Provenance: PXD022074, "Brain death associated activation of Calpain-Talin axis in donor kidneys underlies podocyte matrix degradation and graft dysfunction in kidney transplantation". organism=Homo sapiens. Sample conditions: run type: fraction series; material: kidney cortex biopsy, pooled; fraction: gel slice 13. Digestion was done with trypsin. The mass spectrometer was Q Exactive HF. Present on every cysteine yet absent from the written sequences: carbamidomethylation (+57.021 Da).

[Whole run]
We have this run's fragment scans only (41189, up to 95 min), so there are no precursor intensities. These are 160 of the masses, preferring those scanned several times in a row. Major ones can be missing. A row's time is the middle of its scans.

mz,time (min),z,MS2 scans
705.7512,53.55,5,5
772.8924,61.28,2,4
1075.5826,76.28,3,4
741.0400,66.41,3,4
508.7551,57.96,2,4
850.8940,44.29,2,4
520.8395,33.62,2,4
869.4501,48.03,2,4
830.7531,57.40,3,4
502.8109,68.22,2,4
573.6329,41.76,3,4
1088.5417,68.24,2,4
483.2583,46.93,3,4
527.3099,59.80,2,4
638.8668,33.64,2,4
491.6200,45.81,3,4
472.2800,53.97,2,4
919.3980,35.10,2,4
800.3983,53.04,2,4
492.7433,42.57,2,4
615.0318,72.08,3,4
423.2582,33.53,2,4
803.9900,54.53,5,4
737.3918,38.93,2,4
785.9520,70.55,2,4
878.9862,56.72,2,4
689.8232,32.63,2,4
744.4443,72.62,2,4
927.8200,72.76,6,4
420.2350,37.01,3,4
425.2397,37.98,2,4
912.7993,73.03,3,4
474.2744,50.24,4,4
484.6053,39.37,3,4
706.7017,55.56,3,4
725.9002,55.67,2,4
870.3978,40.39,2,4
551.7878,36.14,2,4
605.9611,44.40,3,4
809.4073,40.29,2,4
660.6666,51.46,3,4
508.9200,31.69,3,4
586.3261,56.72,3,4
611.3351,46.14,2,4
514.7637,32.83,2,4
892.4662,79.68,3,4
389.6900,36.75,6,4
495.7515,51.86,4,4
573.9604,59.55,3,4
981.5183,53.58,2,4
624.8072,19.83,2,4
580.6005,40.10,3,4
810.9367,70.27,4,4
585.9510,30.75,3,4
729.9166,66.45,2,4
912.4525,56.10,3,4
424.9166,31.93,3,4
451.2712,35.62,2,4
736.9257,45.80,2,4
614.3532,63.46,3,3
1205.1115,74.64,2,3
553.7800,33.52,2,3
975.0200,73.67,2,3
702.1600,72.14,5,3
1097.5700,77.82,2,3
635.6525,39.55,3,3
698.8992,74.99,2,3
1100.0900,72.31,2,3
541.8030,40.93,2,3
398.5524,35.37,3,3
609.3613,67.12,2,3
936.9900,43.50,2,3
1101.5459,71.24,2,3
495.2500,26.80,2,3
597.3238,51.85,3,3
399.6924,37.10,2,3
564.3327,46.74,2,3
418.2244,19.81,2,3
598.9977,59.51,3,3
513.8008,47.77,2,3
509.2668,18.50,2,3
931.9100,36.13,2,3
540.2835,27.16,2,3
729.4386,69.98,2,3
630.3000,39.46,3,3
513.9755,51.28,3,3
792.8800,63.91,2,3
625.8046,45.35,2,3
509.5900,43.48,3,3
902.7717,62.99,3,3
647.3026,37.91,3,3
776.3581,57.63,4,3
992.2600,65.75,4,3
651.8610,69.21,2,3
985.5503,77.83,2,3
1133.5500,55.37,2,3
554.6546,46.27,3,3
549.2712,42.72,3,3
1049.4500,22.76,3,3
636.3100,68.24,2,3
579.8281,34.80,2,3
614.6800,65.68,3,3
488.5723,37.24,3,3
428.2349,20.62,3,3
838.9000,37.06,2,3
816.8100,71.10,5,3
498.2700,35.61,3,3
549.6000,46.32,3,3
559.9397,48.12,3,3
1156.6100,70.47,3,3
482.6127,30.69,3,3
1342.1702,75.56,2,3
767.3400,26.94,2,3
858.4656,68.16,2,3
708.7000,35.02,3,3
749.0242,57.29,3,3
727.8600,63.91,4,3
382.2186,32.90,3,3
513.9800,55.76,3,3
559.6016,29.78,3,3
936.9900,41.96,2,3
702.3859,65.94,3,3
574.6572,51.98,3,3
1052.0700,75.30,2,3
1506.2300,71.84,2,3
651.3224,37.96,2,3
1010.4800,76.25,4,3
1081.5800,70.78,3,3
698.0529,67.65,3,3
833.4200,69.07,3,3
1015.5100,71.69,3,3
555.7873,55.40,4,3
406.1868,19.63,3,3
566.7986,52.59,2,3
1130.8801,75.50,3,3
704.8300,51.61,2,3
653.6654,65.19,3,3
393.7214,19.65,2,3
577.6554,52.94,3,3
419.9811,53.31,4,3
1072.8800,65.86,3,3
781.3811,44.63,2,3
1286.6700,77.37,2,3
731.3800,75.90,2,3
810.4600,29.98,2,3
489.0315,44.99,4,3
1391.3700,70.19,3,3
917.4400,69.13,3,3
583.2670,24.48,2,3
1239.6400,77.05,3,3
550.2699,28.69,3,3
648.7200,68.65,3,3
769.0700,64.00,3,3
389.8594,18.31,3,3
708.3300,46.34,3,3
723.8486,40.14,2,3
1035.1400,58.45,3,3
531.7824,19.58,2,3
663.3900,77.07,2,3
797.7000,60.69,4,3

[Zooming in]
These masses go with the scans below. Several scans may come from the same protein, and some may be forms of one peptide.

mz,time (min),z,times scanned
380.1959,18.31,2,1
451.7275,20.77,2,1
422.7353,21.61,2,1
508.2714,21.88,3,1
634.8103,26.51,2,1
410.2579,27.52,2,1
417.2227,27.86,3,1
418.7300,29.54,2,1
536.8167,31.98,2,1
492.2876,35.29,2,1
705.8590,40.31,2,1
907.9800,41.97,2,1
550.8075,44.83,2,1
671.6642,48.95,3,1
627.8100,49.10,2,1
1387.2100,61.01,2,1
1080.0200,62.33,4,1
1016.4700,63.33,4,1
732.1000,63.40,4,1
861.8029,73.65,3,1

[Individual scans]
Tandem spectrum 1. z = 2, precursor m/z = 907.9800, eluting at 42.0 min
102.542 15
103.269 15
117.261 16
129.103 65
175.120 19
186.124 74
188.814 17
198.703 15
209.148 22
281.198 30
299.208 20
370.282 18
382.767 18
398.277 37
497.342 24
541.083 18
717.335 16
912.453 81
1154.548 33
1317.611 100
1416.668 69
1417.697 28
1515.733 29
Best hit: GKIVVYNQPYINYSR with an M+1 precursor (99%)
Peak labels:
| m/z | ion |
|---|---|
| 175.120 | y1 +R |
| 912.453 | y7 |
| 1154.548 | y9 +NQ |
| 1317.611 | y10 +Y |
| 1416.668 | y11 +V |
| 1515.733 | y12 +V |
| 186.124 | b2 +GK |
| 299.208 | b3 +I |
| 398.277 | b4 +V |
| 497.342 | b5 +V |
| 281.198 | b3-H2O |
| 370.282 | a4 |

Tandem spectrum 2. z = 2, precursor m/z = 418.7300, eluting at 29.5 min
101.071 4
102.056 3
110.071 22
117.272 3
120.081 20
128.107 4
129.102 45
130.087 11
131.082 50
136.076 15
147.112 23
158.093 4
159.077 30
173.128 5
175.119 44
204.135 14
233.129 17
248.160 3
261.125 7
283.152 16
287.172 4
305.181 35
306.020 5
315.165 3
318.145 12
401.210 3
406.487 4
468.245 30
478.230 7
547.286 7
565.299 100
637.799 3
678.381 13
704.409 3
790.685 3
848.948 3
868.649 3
Best hit: SAIPYGTK (99%)
Peak labels:
| m/z | ion |
|---|---|
| 147.112 | y1 +K |
| 248.160 | y2 +T |
| 305.181 | y3 +G |
| 468.245 | y4 +Y |
| 565.299 | y5 +P |
| 283.152 | y5^2 |
| 678.381 | y6 +I |
| 159.077 | b2 +SA |
| 129.102 | y1-H2O |
| 130.087 | y1-NH3 |
| 287.172 | y3-H2O |
| 547.286 | y5-H2O |
| 131.082 | a2 |
| 233.129 | internal-PY-CO |
| 261.125 | internal-PY |
| 318.145 | internal-PYG |
| 136.076 | imm. Y |

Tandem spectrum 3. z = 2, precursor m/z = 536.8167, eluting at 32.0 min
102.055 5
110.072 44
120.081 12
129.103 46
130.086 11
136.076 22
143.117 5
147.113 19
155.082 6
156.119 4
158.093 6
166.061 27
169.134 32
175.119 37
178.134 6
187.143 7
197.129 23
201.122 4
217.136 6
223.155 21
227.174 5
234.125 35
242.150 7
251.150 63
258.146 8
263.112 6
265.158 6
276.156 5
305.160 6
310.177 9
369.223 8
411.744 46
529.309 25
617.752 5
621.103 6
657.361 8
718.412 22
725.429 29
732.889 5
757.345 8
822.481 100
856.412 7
Best hit: LHPPVPAVSR (75%)
Peak labels:
| m/z | ion |
|---|---|
| 175.119 | y1 +R |
| 529.309 | y5 |
| 265.158 | y5^2 |
| 725.429 | y7 +PV |
| 822.481 | y8 +P |
| 411.744 | y8^2 |
| 251.150 | b2 +LH |
| 158.093 | y1-NH3 |
| 223.155 | a2 |
| 169.134 | internal-PV-CO |
| 197.129 | internal-PV |
| 258.146 | internal-AVS |
| 110.072 | imm. H |

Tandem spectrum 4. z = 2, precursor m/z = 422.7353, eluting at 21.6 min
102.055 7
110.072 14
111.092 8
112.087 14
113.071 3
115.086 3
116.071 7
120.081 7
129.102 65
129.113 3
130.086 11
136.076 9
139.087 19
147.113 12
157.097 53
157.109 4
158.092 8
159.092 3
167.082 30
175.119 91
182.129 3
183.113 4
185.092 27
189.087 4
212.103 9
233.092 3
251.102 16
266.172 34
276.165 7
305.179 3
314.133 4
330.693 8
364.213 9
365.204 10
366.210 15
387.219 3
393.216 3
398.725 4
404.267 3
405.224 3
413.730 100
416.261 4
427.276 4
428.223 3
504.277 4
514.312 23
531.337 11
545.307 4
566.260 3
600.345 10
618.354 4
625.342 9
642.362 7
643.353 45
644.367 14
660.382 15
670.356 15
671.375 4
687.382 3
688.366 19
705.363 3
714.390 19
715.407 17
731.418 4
Best hit: (ac)-AAESIRR (85%)
Peak labels:
| m/z | ion |
|---|---|
| 175.119 | y1 +R |
| 531.337 | y4 +SIR |
| 266.172 | y4^2 |
| 660.382 | y5 +E |
| 330.693 | y5^2 |
| 731.418 | y6 +A |
| 366.210 | y6^2 |
| 185.092 | b2 +(ac)-AA |
| 314.133 | b3 +E |
| 670.356 | b6 +SIR |
| 157.109 | y1-H2O |
| 158.092 | y1-NH3 |
| 427.276 | y3-NH3 |
| 514.312 | y4-NH3 |
| 642.362 | y5-H2O |
| 643.353 | y5-NH3 |
| 714.390 | y6-NH3 |
| 167.082 | b2-H2O |
| 157.097 | a2 |
| 413.730 | prec-H2O^2 |
| 102.055 | imm. E |
| 112.087 | imm. R-NH3 |
| 129.113 | imm. R |

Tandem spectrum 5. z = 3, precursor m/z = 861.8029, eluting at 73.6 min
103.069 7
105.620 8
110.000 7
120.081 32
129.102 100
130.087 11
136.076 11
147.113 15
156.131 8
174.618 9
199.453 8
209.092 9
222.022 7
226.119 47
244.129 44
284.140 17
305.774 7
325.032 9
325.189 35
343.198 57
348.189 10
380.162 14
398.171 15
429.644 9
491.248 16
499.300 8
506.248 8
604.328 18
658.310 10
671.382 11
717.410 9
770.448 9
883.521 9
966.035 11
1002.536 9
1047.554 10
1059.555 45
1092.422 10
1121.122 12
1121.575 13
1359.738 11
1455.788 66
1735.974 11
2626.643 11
Best hit: DKVFYSFLKPWLGDGLLLSAGEK (99%)
Peak labels:
| m/z | ion |
|---|---|
| 147.113 | y1 +K |
| 491.248 | y5 |
| 604.328 | y6 +L |
| 717.410 | y7 +L |
| 1002.536 | y10 +DGL |
| 1059.555 | y11 +G |
| 1455.788 | y14 +PWL |
| 966.035 | y18^2 |
| 1047.554 | y19^2 +Y |
| 1121.122 | y20^2 +F |
| 244.129 | b2 +DK |
| 343.198 | b3 +V |
| 129.102 | y1-H2O |
| 130.087 | y1-NH3 |
| 226.119 | b2-H2O |
| 325.189 | b3-H2O |
| 284.140 | internal-PW |
| 348.189 | internal-SFL |
| 380.162 | internal-FYS-H2O |
| 398.171 | internal-FYS |
| 120.081 | imm. F |
| 136.076 | imm. Y |

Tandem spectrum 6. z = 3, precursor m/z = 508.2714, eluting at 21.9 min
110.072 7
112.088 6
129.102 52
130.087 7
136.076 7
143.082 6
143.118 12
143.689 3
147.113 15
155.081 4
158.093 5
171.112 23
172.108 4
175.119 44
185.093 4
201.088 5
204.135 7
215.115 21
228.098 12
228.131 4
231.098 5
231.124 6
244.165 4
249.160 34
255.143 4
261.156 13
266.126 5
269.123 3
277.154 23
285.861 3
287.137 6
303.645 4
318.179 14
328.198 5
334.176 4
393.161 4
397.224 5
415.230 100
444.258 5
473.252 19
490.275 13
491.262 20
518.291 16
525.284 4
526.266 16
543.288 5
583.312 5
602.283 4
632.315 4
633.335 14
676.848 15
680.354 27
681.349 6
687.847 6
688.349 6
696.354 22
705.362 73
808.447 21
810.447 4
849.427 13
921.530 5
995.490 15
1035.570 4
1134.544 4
Best hit: IGSTENLKHQPGGGK (99%)
Peak labels:
| m/z | ion |
|---|---|
| 147.113 | y1 +K |
| 204.135 | y2 +G |
| 261.156 | y3 +G |
| 318.179 | y4 +G |
| 415.230 | y5 +P |
| 543.288 | y6 +Q |
| 680.354 | y7 +H |
| 808.447 | y8 +K |
| 921.530 | y9 +L |
| 1035.570 | y10 +N |
| 518.291 | y10^2 |
| 633.335 | y12^2 +TE |
| 676.848 | y13^2 +S |
| 705.362 | y14^2 +G |
| 171.112 | b2 +IG |
| 602.283 | b6 |
| 129.102 | y1-H2O |
| 130.087 | y1-NH3 |
| 526.266 | y6-NH3 |
| 696.354 | y14-H2O^2 |
| 143.118 | a2 |
| 155.081 | internal-PG |
| 231.098 | internal-TE |
| 266.126 | internal-HQ |
| 269.123 | internal-PGGG |
| 110.072 | imm. H |

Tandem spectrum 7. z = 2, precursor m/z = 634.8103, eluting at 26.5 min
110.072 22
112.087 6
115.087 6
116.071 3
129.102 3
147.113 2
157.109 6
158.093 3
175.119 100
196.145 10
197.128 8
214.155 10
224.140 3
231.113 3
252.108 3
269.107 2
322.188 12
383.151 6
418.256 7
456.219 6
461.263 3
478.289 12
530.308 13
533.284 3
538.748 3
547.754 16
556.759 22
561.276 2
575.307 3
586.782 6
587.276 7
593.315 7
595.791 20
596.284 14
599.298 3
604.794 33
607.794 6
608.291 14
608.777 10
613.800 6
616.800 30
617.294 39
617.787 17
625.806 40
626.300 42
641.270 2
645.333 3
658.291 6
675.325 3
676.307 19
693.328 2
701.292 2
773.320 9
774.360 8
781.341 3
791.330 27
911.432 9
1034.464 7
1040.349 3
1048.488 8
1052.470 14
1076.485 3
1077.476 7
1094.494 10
Best hit: QFREDDFRR (98%)
Peak labels:
| m/z | ion |
|---|---|
| 175.119 | y1 +R |
| 478.289 | y3 +FR |
| 593.315 | y4 +D |
| 561.276 | b4 |
| 676.307 | b5 +D |
| 791.330 | b6 +D |
| 1094.494 | b8 +FR |
| 547.754 | b8^2 |
| 157.109 | y1-H2O |
| 158.093 | y1-NH3 |
| 461.263 | y3-NH3 |
| 575.307 | y4-H2O |
| 658.291 | b5-H2O |
| 773.320 | b6-H2O |
| 1076.485 | b8-H2O |
| 1077.476 | b8-NH3 |
| 538.748 | b8-H2O^2 |
| 533.284 | a4 |
| 625.806 | prec-H2O^2 |
| 626.300 | prec-NH3^2 |
| 112.087 | imm. R-NH3 |

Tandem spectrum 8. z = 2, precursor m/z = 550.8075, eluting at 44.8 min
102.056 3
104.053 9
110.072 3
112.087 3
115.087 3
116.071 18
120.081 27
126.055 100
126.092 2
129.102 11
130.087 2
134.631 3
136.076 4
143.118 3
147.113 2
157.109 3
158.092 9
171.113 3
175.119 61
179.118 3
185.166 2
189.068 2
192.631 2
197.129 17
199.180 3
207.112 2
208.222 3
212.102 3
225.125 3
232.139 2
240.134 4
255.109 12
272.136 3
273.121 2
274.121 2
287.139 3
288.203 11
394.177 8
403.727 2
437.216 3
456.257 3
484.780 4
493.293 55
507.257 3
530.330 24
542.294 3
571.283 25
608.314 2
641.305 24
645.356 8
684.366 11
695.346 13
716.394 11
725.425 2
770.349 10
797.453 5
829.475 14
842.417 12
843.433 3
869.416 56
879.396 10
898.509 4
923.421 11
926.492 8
Best hit: TLNQNLELR (80%)
Peak labels:
| m/z | ion |
|---|---|
| 175.119 | y1 +R |
| 288.203 | y2 +L |
| 530.330 | y4 +LE |
| 571.283 | b5 |
| 684.366 | b6 +L |
| 926.492 | b8 +EL |
| 157.109 | y1-H2O |
| 158.092 | y1-NH3 |
| 197.129 | b2-H2O |
| 542.294 | prec-NH3^2 |
| 102.056 | imm. E |
| 112.087 | imm. R-NH3 |

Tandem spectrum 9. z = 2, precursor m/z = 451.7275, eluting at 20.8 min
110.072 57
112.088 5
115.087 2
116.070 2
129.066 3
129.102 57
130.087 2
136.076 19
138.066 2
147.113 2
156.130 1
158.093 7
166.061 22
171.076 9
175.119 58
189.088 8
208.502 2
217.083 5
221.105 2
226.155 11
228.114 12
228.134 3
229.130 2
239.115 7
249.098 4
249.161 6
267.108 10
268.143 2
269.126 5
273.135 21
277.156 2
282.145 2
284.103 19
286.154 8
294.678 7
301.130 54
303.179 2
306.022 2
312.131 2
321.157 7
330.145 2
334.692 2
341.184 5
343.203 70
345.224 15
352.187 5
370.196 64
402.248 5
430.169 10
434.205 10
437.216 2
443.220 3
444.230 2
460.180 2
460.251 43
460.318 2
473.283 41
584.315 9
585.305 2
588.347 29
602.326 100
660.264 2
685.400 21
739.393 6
Best hit: YHEAVQR (99%)
Peak labels:
| m/z | ion |
|---|---|
| 175.119 | y1 +R |
| 303.179 | y2 +Q |
| 402.248 | y3 +V |
| 473.283 | y4 +A |
| 602.326 | y5 +E |
| 370.196 | y6^2 +H |
| 301.130 | b2 +YH |
| 430.169 | b3 +E |
| 158.093 | y1-NH3 |
| 286.154 | y2-NH3 |
| 584.315 | y5-H2O |
| 585.305 | y5-NH3 |
| 273.135 | a2 |
| 443.220 | prec-NH3^2 |
| 228.134 | internal-VQ |
| 239.115 | internal-HE-CO |
| 249.098 | internal-HE-H2O |
| 267.108 | internal-HE |
| 437.216 | internal-HEAV |
| 110.072 | imm. H |
| 112.088 | imm. R-NH3 |
| 136.076 | imm. Y |

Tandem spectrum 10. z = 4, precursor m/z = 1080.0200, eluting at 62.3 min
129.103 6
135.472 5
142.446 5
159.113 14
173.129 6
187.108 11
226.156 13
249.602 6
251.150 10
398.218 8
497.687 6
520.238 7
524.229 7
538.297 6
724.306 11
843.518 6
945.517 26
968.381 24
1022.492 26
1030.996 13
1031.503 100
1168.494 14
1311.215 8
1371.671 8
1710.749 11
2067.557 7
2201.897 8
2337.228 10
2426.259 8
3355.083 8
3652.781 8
Best hit: SVASFSIYSPHTGIQEYQDGVPKIPTACITVEDAEMMSR with an M+2 precursor (55%)
Peak labels:
| m/z | ion |
|---|---|
| 524.229 | y4 |
| 724.306 | y6 +AE |
| 968.381 | y8 +ED |
| 1168.494 | y10 +TV |
| 1710.749 | y15 |
| 187.108 | b2 +SV |
| 159.113 | a2 |

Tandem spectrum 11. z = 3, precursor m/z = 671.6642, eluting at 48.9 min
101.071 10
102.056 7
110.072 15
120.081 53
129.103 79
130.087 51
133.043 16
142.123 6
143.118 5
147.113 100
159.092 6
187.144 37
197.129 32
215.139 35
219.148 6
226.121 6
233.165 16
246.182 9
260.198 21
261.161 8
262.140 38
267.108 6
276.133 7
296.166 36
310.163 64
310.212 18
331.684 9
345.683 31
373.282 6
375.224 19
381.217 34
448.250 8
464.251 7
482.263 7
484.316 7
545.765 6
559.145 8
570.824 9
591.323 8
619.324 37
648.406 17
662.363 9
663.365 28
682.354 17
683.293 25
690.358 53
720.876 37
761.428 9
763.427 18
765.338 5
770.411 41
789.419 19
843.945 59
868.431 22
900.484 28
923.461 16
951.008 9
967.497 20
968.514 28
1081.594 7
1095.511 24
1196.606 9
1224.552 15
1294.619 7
Best hit: (pyro)-QLKEHAVEGDCDFQLLK (99%)
Peak labels:
| m/z | ion |
|---|---|
| 147.113 | y1 +K |
| 260.198 | y2 +L |
| 373.282 | y3 +L |
| 187.144 | y3^2 |
| 648.406 | y5 +FQ |
| 763.427 | y6 +D |
| 923.461 | y7 +C |
| 1095.511 | y9 +GD |
| 1224.552 | y10 +E |
| 482.263 | b4 |
| 619.324 | b5 +H |
| 310.163 | b5^2 |
| 690.358 | b6 +A |
| 345.683 | b6^2 |
| 789.419 | b7 +V |
| 545.765 | b10^2 +EGD |
| 683.293 | b12^2 +CD |
| 129.103 | y1-H2O |
| 130.087 | y1-NH3 |
| 484.316 | y4-NH3 |
| 464.251 | b4-H2O |
| 197.129 | a2 |
| 591.323 | a5 |
| 662.363 | a6 |
| 761.428 | a7 |
| 267.108 | internal-EH |
| 276.133 | internal-FQ |
| 101.071 | imm. Q |
| 102.056 | imm. E |
| 110.072 | imm. H |
| 120.081 | imm. F |
| 133.043 | imm. C(cam) |

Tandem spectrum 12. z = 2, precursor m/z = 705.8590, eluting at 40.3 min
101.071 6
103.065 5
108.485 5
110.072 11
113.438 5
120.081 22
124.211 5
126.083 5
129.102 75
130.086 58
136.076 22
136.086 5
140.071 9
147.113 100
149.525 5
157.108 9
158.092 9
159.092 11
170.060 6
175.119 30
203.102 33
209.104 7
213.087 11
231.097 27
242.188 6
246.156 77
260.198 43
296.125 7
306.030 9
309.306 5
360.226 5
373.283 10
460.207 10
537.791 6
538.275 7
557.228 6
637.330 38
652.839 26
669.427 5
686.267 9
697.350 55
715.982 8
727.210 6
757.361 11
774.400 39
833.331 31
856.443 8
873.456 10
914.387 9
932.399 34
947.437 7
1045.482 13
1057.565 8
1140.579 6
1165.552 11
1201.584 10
Best hit: RNFQIDVYEAR (99%)
Peak labels:
| m/z | ion |
|---|---|
| 175.119 | y1 +R |
| 246.156 | y2 +A |
| 637.330 | y5 +VYE |
| 873.456 | b7 |
| 1165.552 | b9 +YE |
| 157.108 | y1-H2O |
| 158.092 | y1-NH3 |
| 757.361 | b6-NH3 |
| 697.350 | prec-NH3^2 |
| 101.071 | imm. Q |
| 120.081 | imm. F |
| 136.076 | imm. Y |

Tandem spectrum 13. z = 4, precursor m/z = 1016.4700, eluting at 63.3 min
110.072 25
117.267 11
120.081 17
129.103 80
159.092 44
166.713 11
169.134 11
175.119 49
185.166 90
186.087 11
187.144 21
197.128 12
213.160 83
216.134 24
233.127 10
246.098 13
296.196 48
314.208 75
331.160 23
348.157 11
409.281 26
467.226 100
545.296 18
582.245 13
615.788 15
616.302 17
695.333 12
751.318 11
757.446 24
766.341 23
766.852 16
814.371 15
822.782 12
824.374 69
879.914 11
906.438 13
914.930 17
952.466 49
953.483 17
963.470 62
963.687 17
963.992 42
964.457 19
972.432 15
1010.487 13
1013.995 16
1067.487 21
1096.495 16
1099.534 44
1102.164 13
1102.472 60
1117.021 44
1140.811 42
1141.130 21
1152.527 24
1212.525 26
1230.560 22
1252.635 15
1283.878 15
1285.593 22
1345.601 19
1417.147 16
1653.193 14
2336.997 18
Best hit: LVTISKDPYEACDGAHAVVICTEWDMFKELDYER with an M+2 precursor (99%)
Peak labels:
| m/z | ion |
|---|---|
| 175.119 | y1 +R |
| 467.226 | y3 +YE |
| 582.245 | y4 +D |
| 695.333 | y5 +L |
| 824.374 | y6 +E |
| 952.466 | y7 +K |
| 1099.534 | y8 +F |
| 1230.560 | y9 +M |
| 615.788 | y9^2 |
| 1345.601 | y10 +D |
| 766.341 | y11^2 +W |
| 1067.487 | y16^2 |
| 1117.021 | y17^2 +V |
| 1152.527 | y18^2 +A |
| 814.371 | y19^3 +H |
| 972.432 | y24^3 |
| 1102.164 | y27^3 +PYE |
| 213.160 | b2 +LV |
| 314.208 | b3 +T |
| 757.446 | b7 |
| 914.930 | b17^2 |
| 964.457 | b18^2 +V |
| 1013.995 | b19^2 +V |
| 296.196 | b3-H2O |
| 409.281 | b4-H2O |
| 766.852 | b14-NH3^2 |
| 185.166 | a2 |
| 216.134 | internal-SK |
| 331.160 | internal-SKD |
| 110.072 | imm. H |
| 120.081 | imm. F |
| 159.092 | imm. W |

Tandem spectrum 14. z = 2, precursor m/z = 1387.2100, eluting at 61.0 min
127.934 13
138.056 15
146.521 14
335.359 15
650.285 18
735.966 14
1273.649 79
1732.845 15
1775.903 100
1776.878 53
Best hit: INAWNSPTLPIYEPGLKEVVESCR with an M+1 precursor (55%)
Peak labels:
| m/z | ion |
|---|---|
| 650.285 | y5 |
| 1273.649 | y11 |
| 1775.903 | y15 |

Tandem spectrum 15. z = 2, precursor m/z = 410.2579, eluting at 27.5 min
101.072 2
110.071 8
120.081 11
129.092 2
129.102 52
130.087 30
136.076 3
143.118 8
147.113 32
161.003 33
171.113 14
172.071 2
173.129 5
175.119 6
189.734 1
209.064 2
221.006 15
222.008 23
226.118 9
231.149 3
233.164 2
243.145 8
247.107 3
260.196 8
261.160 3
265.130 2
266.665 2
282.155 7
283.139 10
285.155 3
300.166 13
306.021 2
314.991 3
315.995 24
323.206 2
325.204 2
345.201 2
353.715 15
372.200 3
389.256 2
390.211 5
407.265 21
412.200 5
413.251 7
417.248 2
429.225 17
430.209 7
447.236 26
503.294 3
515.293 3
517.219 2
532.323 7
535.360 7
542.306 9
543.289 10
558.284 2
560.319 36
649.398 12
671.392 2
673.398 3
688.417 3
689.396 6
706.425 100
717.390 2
Best hit: IGNKFLK (99%)
Peak labels:
| m/z | ion |
|---|---|
| 147.113 | y1 +K |
| 260.196 | y2 +L |
| 407.265 | y3 +F |
| 535.360 | y4 +K |
| 649.398 | y5 +N |
| 325.204 | y5^2 |
| 706.425 | y6 +G |
| 353.715 | y6^2 |
| 171.113 | b2 +IG |
| 285.155 | b3 +N |
| 413.251 | b4 +K |
| 560.319 | b5 +F |
| 673.398 | b6 +L |
| 129.102 | y1-H2O |
| 130.087 | y1-NH3 |
| 389.256 | y3-H2O |
| 689.396 | y6-NH3 |
| 345.201 | y6-NH3^2 |
| 542.306 | b5-H2O |
| 543.289 | b5-NH3 |
| 143.118 | a2 |
| 532.323 | a5 |
| 172.071 | internal-GN |
| 233.164 | internal-FL-CO |
| 243.145 | internal-NK |
| 261.160 | internal-FL |
| 300.166 | internal-GNK |
| 390.211 | internal-NKF |
| 447.236 | internal-GNKF |
| 503.294 | internal-NKFL |
| 120.081 | imm. F |

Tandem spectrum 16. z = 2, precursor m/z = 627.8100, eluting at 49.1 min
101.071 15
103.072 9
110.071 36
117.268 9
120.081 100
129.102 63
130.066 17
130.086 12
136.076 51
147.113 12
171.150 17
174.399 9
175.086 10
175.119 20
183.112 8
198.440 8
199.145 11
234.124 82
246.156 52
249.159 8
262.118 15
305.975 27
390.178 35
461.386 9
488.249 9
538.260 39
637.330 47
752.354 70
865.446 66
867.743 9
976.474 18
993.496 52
Against scan 12, this peptide measures about 156.10 Da lighter. Recurring here: that scan's y1, y2 and y5.
Best hit: NFQIDVYEAR (99%)
Peak labels:
| m/z | ion |
|---|---|
| 175.119 | y1 +R |
| 246.156 | y2 +A |
| 538.260 | y4 +YE |
| 637.330 | y5 +V |
| 752.354 | y6 +D |
| 865.446 | y7 +I |
| 993.496 | y8 +Q |
| 262.118 | b2 +NF |
| 390.178 | b3 +Q |
| 976.474 | y8-NH3 |
| 488.249 | y8-H2O^2 |
| 234.124 | a2 |
| 101.071 | imm. Q |
| 120.081 | imm. F |
| 136.076 | imm. Y |

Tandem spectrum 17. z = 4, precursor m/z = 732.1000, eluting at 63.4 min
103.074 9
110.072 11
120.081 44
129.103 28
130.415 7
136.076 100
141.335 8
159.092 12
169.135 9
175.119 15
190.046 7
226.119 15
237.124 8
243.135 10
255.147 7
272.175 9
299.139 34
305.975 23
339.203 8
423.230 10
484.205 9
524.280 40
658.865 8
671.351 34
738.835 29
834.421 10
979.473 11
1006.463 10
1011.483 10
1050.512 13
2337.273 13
Best hit: YYAGWADKIHGMTIPVDGDYFTFTR with an M+1 precursor (90%)
Peak labels:
| m/z | ion |
|---|---|
| 175.119 | y1 +R |
| 423.230 | y3 +FT |
| 524.280 | y4 +T |
| 671.351 | y5 +F |
| 834.421 | y6 +Y |
| 1006.463 | y8 +GD |
| 1050.512 | b9-H2O |
| 738.835 | b13-H2O^2 |
| 979.473 | b18-H2O^2 |
| 299.139 | a2 |
| 484.205 | internal-PVDGD |
| 110.072 | imm. H |
| 120.081 | imm. F |
| 136.076 | imm. Y |
| 159.092 | imm. W |

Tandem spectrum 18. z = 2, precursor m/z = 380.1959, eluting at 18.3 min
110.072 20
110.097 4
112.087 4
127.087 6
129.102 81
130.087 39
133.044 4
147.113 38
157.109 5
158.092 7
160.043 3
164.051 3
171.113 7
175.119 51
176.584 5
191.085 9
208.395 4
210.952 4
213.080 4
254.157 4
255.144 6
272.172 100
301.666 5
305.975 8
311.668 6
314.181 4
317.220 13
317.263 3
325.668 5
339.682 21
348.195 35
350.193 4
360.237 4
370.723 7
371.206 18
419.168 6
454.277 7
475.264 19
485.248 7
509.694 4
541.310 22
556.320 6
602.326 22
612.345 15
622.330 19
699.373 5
Best hit: M(ox)ASHGIK (99%)
Peak labels:
| m/z | ion |
|---|---|
| 147.113 | y1 +K |
| 317.220 | y3 +GI |
| 454.277 | y4 +H |
| 541.310 | y5 +S |
| 612.345 | y6 +A |
| 129.102 | y1-H2O |
| 130.087 | y1-NH3 |
| 191.085 | a2 |
| 348.195 | prec-CH4SO^2 |
| 110.072 | imm. H |

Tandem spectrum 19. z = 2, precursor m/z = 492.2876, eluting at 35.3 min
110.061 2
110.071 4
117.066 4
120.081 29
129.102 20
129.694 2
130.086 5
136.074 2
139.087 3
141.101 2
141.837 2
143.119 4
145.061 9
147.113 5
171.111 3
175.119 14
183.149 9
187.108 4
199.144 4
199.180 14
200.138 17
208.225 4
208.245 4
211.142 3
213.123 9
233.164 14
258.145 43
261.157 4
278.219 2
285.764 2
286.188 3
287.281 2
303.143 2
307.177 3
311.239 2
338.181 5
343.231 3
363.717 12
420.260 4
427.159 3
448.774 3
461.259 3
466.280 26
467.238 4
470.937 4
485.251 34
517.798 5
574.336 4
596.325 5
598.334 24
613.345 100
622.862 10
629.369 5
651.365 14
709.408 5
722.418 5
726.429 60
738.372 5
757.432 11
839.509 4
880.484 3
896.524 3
Best hit: SGLIFYRK (99%)
Peak labels:
| m/z | ion |
|---|---|
| 147.113 | y1 +K |
| 466.280 | y3 +YR |
| 613.345 | y4 +F |
| 307.177 | y4^2 |
| 726.429 | y5 +I |
| 363.717 | y5^2 |
| 839.509 | y6 +L |
| 420.260 | y6^2 |
| 896.524 | y7 +G |
| 448.774 | y7^2 |
| 145.061 | b2 +SG |
| 258.145 | b3 +L |
| 129.102 | y1-H2O |
| 130.086 | y1-NH3 |
| 286.188 | y2-NH3 |
| 596.325 | y4-NH3 |
| 709.408 | y5-NH3 |
| 117.066 | a2 |
| 233.164 | internal-IF-CO |
| 261.157 | internal-IF |
| 467.238 | internal-FYR |
| 120.081 | imm. F |
| 136.074 | imm. Y |

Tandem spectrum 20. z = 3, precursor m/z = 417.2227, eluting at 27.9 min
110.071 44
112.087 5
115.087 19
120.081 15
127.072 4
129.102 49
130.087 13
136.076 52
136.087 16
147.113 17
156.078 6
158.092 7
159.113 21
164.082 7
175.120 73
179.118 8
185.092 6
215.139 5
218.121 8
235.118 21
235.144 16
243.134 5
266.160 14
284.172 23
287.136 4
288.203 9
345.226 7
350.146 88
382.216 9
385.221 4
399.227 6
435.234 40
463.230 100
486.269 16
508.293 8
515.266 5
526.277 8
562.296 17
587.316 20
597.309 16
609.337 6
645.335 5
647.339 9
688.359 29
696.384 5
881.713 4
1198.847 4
Best hit: (+26)-HADIVTTTTHK (85%)
Peak labels:
| m/z | ion |
|---|---|
| 147.113 | y1 +K |
| 284.172 | y2 +H |
| 385.221 | y3 +T |
| 486.269 | y4 +T |
| 587.316 | y5 +T |
| 688.359 | y6 +T |
| 164.082 | b1 +(+26)-H |
| 235.118 | b2 +A |
| 350.146 | b3 +D |
| 463.230 | b4 +I |
| 562.296 | b5 +V |
| 129.102 | y1-H2O |
| 130.087 | y1-NH3 |
| 266.160 | y2-H2O |
| 645.335 | b6-H2O |
| 136.087 | a1 |
| 435.234 | a4 |
| 399.227 | internal-ADIV |
| 110.071 | imm. H |

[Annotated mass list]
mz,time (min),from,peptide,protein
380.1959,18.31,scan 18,M(ox)ASHGIK,CPQ
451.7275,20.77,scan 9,YHEAVQR,KMO
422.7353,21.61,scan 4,(ac)-AAESIRR,UGDH (or a close relative)
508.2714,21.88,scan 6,IGSTENLKHQPGGGK,MAPT
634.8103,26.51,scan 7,QFREDDFRR,SHMT2
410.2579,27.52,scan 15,IGNKFLK,UGDH
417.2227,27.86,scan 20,(+26)-HADIVTTTTHK,SHMT2
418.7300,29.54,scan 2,SAIPYGTK,KMO
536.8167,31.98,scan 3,LHPPVPAVSR (uncertain),"CYP4F3, if the peptide is right"
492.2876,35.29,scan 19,SGLIFYRK,SHMT2
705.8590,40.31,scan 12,RNFQIDVYEAR,KMO
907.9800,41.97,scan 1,GKIVVYNQPYINYSR with an M+1 precursor,CPQ
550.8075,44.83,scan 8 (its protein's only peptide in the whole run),TLNQNLELR (uncertain),"SNX31, if the peptide is right (rests on one peptide)"
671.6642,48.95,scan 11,(pyro)-QLKEHAVEGDCDFQLLK,AHSG
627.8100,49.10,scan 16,NFQIDVYEAR,KMO
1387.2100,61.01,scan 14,INAWNSPTLPIYEPGLKEVVESCR with an M+1 precursor (uncertain),"UGDH, if the peptide is right"
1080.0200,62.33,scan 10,SVASFSIYSPHTGIQEYQDGVPKIPTACITVEDAEMMSR with an M+2 precursor (uncertain),"CPQ, if the peptide is right"
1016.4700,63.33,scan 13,LVTISKDPYEACDGAHAVVICTEWDMFKELDYER with an M+2 precursor,UGDH
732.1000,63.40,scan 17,YYAGWADKIHGMTIPVDGDYFTFTR with an M+1 precursor,ALDH1A2
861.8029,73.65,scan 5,DKVFYSFLKPWLGDGLLLSAGEK,CYP4F3

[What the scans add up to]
- Scans 1 and 18: 2 peptides of Carboxypeptidase Q (CPQ, Q9Y646). These scans cover residues 168-182 and 245-251 of its 472 residues. Scan 10 may belong here too.
- Scans 2, 9, 12 and 16: 4 peptides of Kynurenine 3-monooxygenase (KMO, O15229). These scans cover residues 30-40, 95-102 and 408-414 of its 486 residues.
- Scans 4, 13 and 15: 3 peptides of UDP-glucose 6-dehydrogenase (UGDH, O60701). These scans cover residues 136-142, 261-267 and 394-427 of its 494 residues. 1 of the peptides could also come from a close relative. Scan 14 may belong here too.
- Scans 7, 19 and 20: 3 peptides of Serine hydroxymethyltransferase, mitochondrial (SHMT2, P34897). These scans cover residues 270-280, 287-294 and 435-443 of its 504 residues.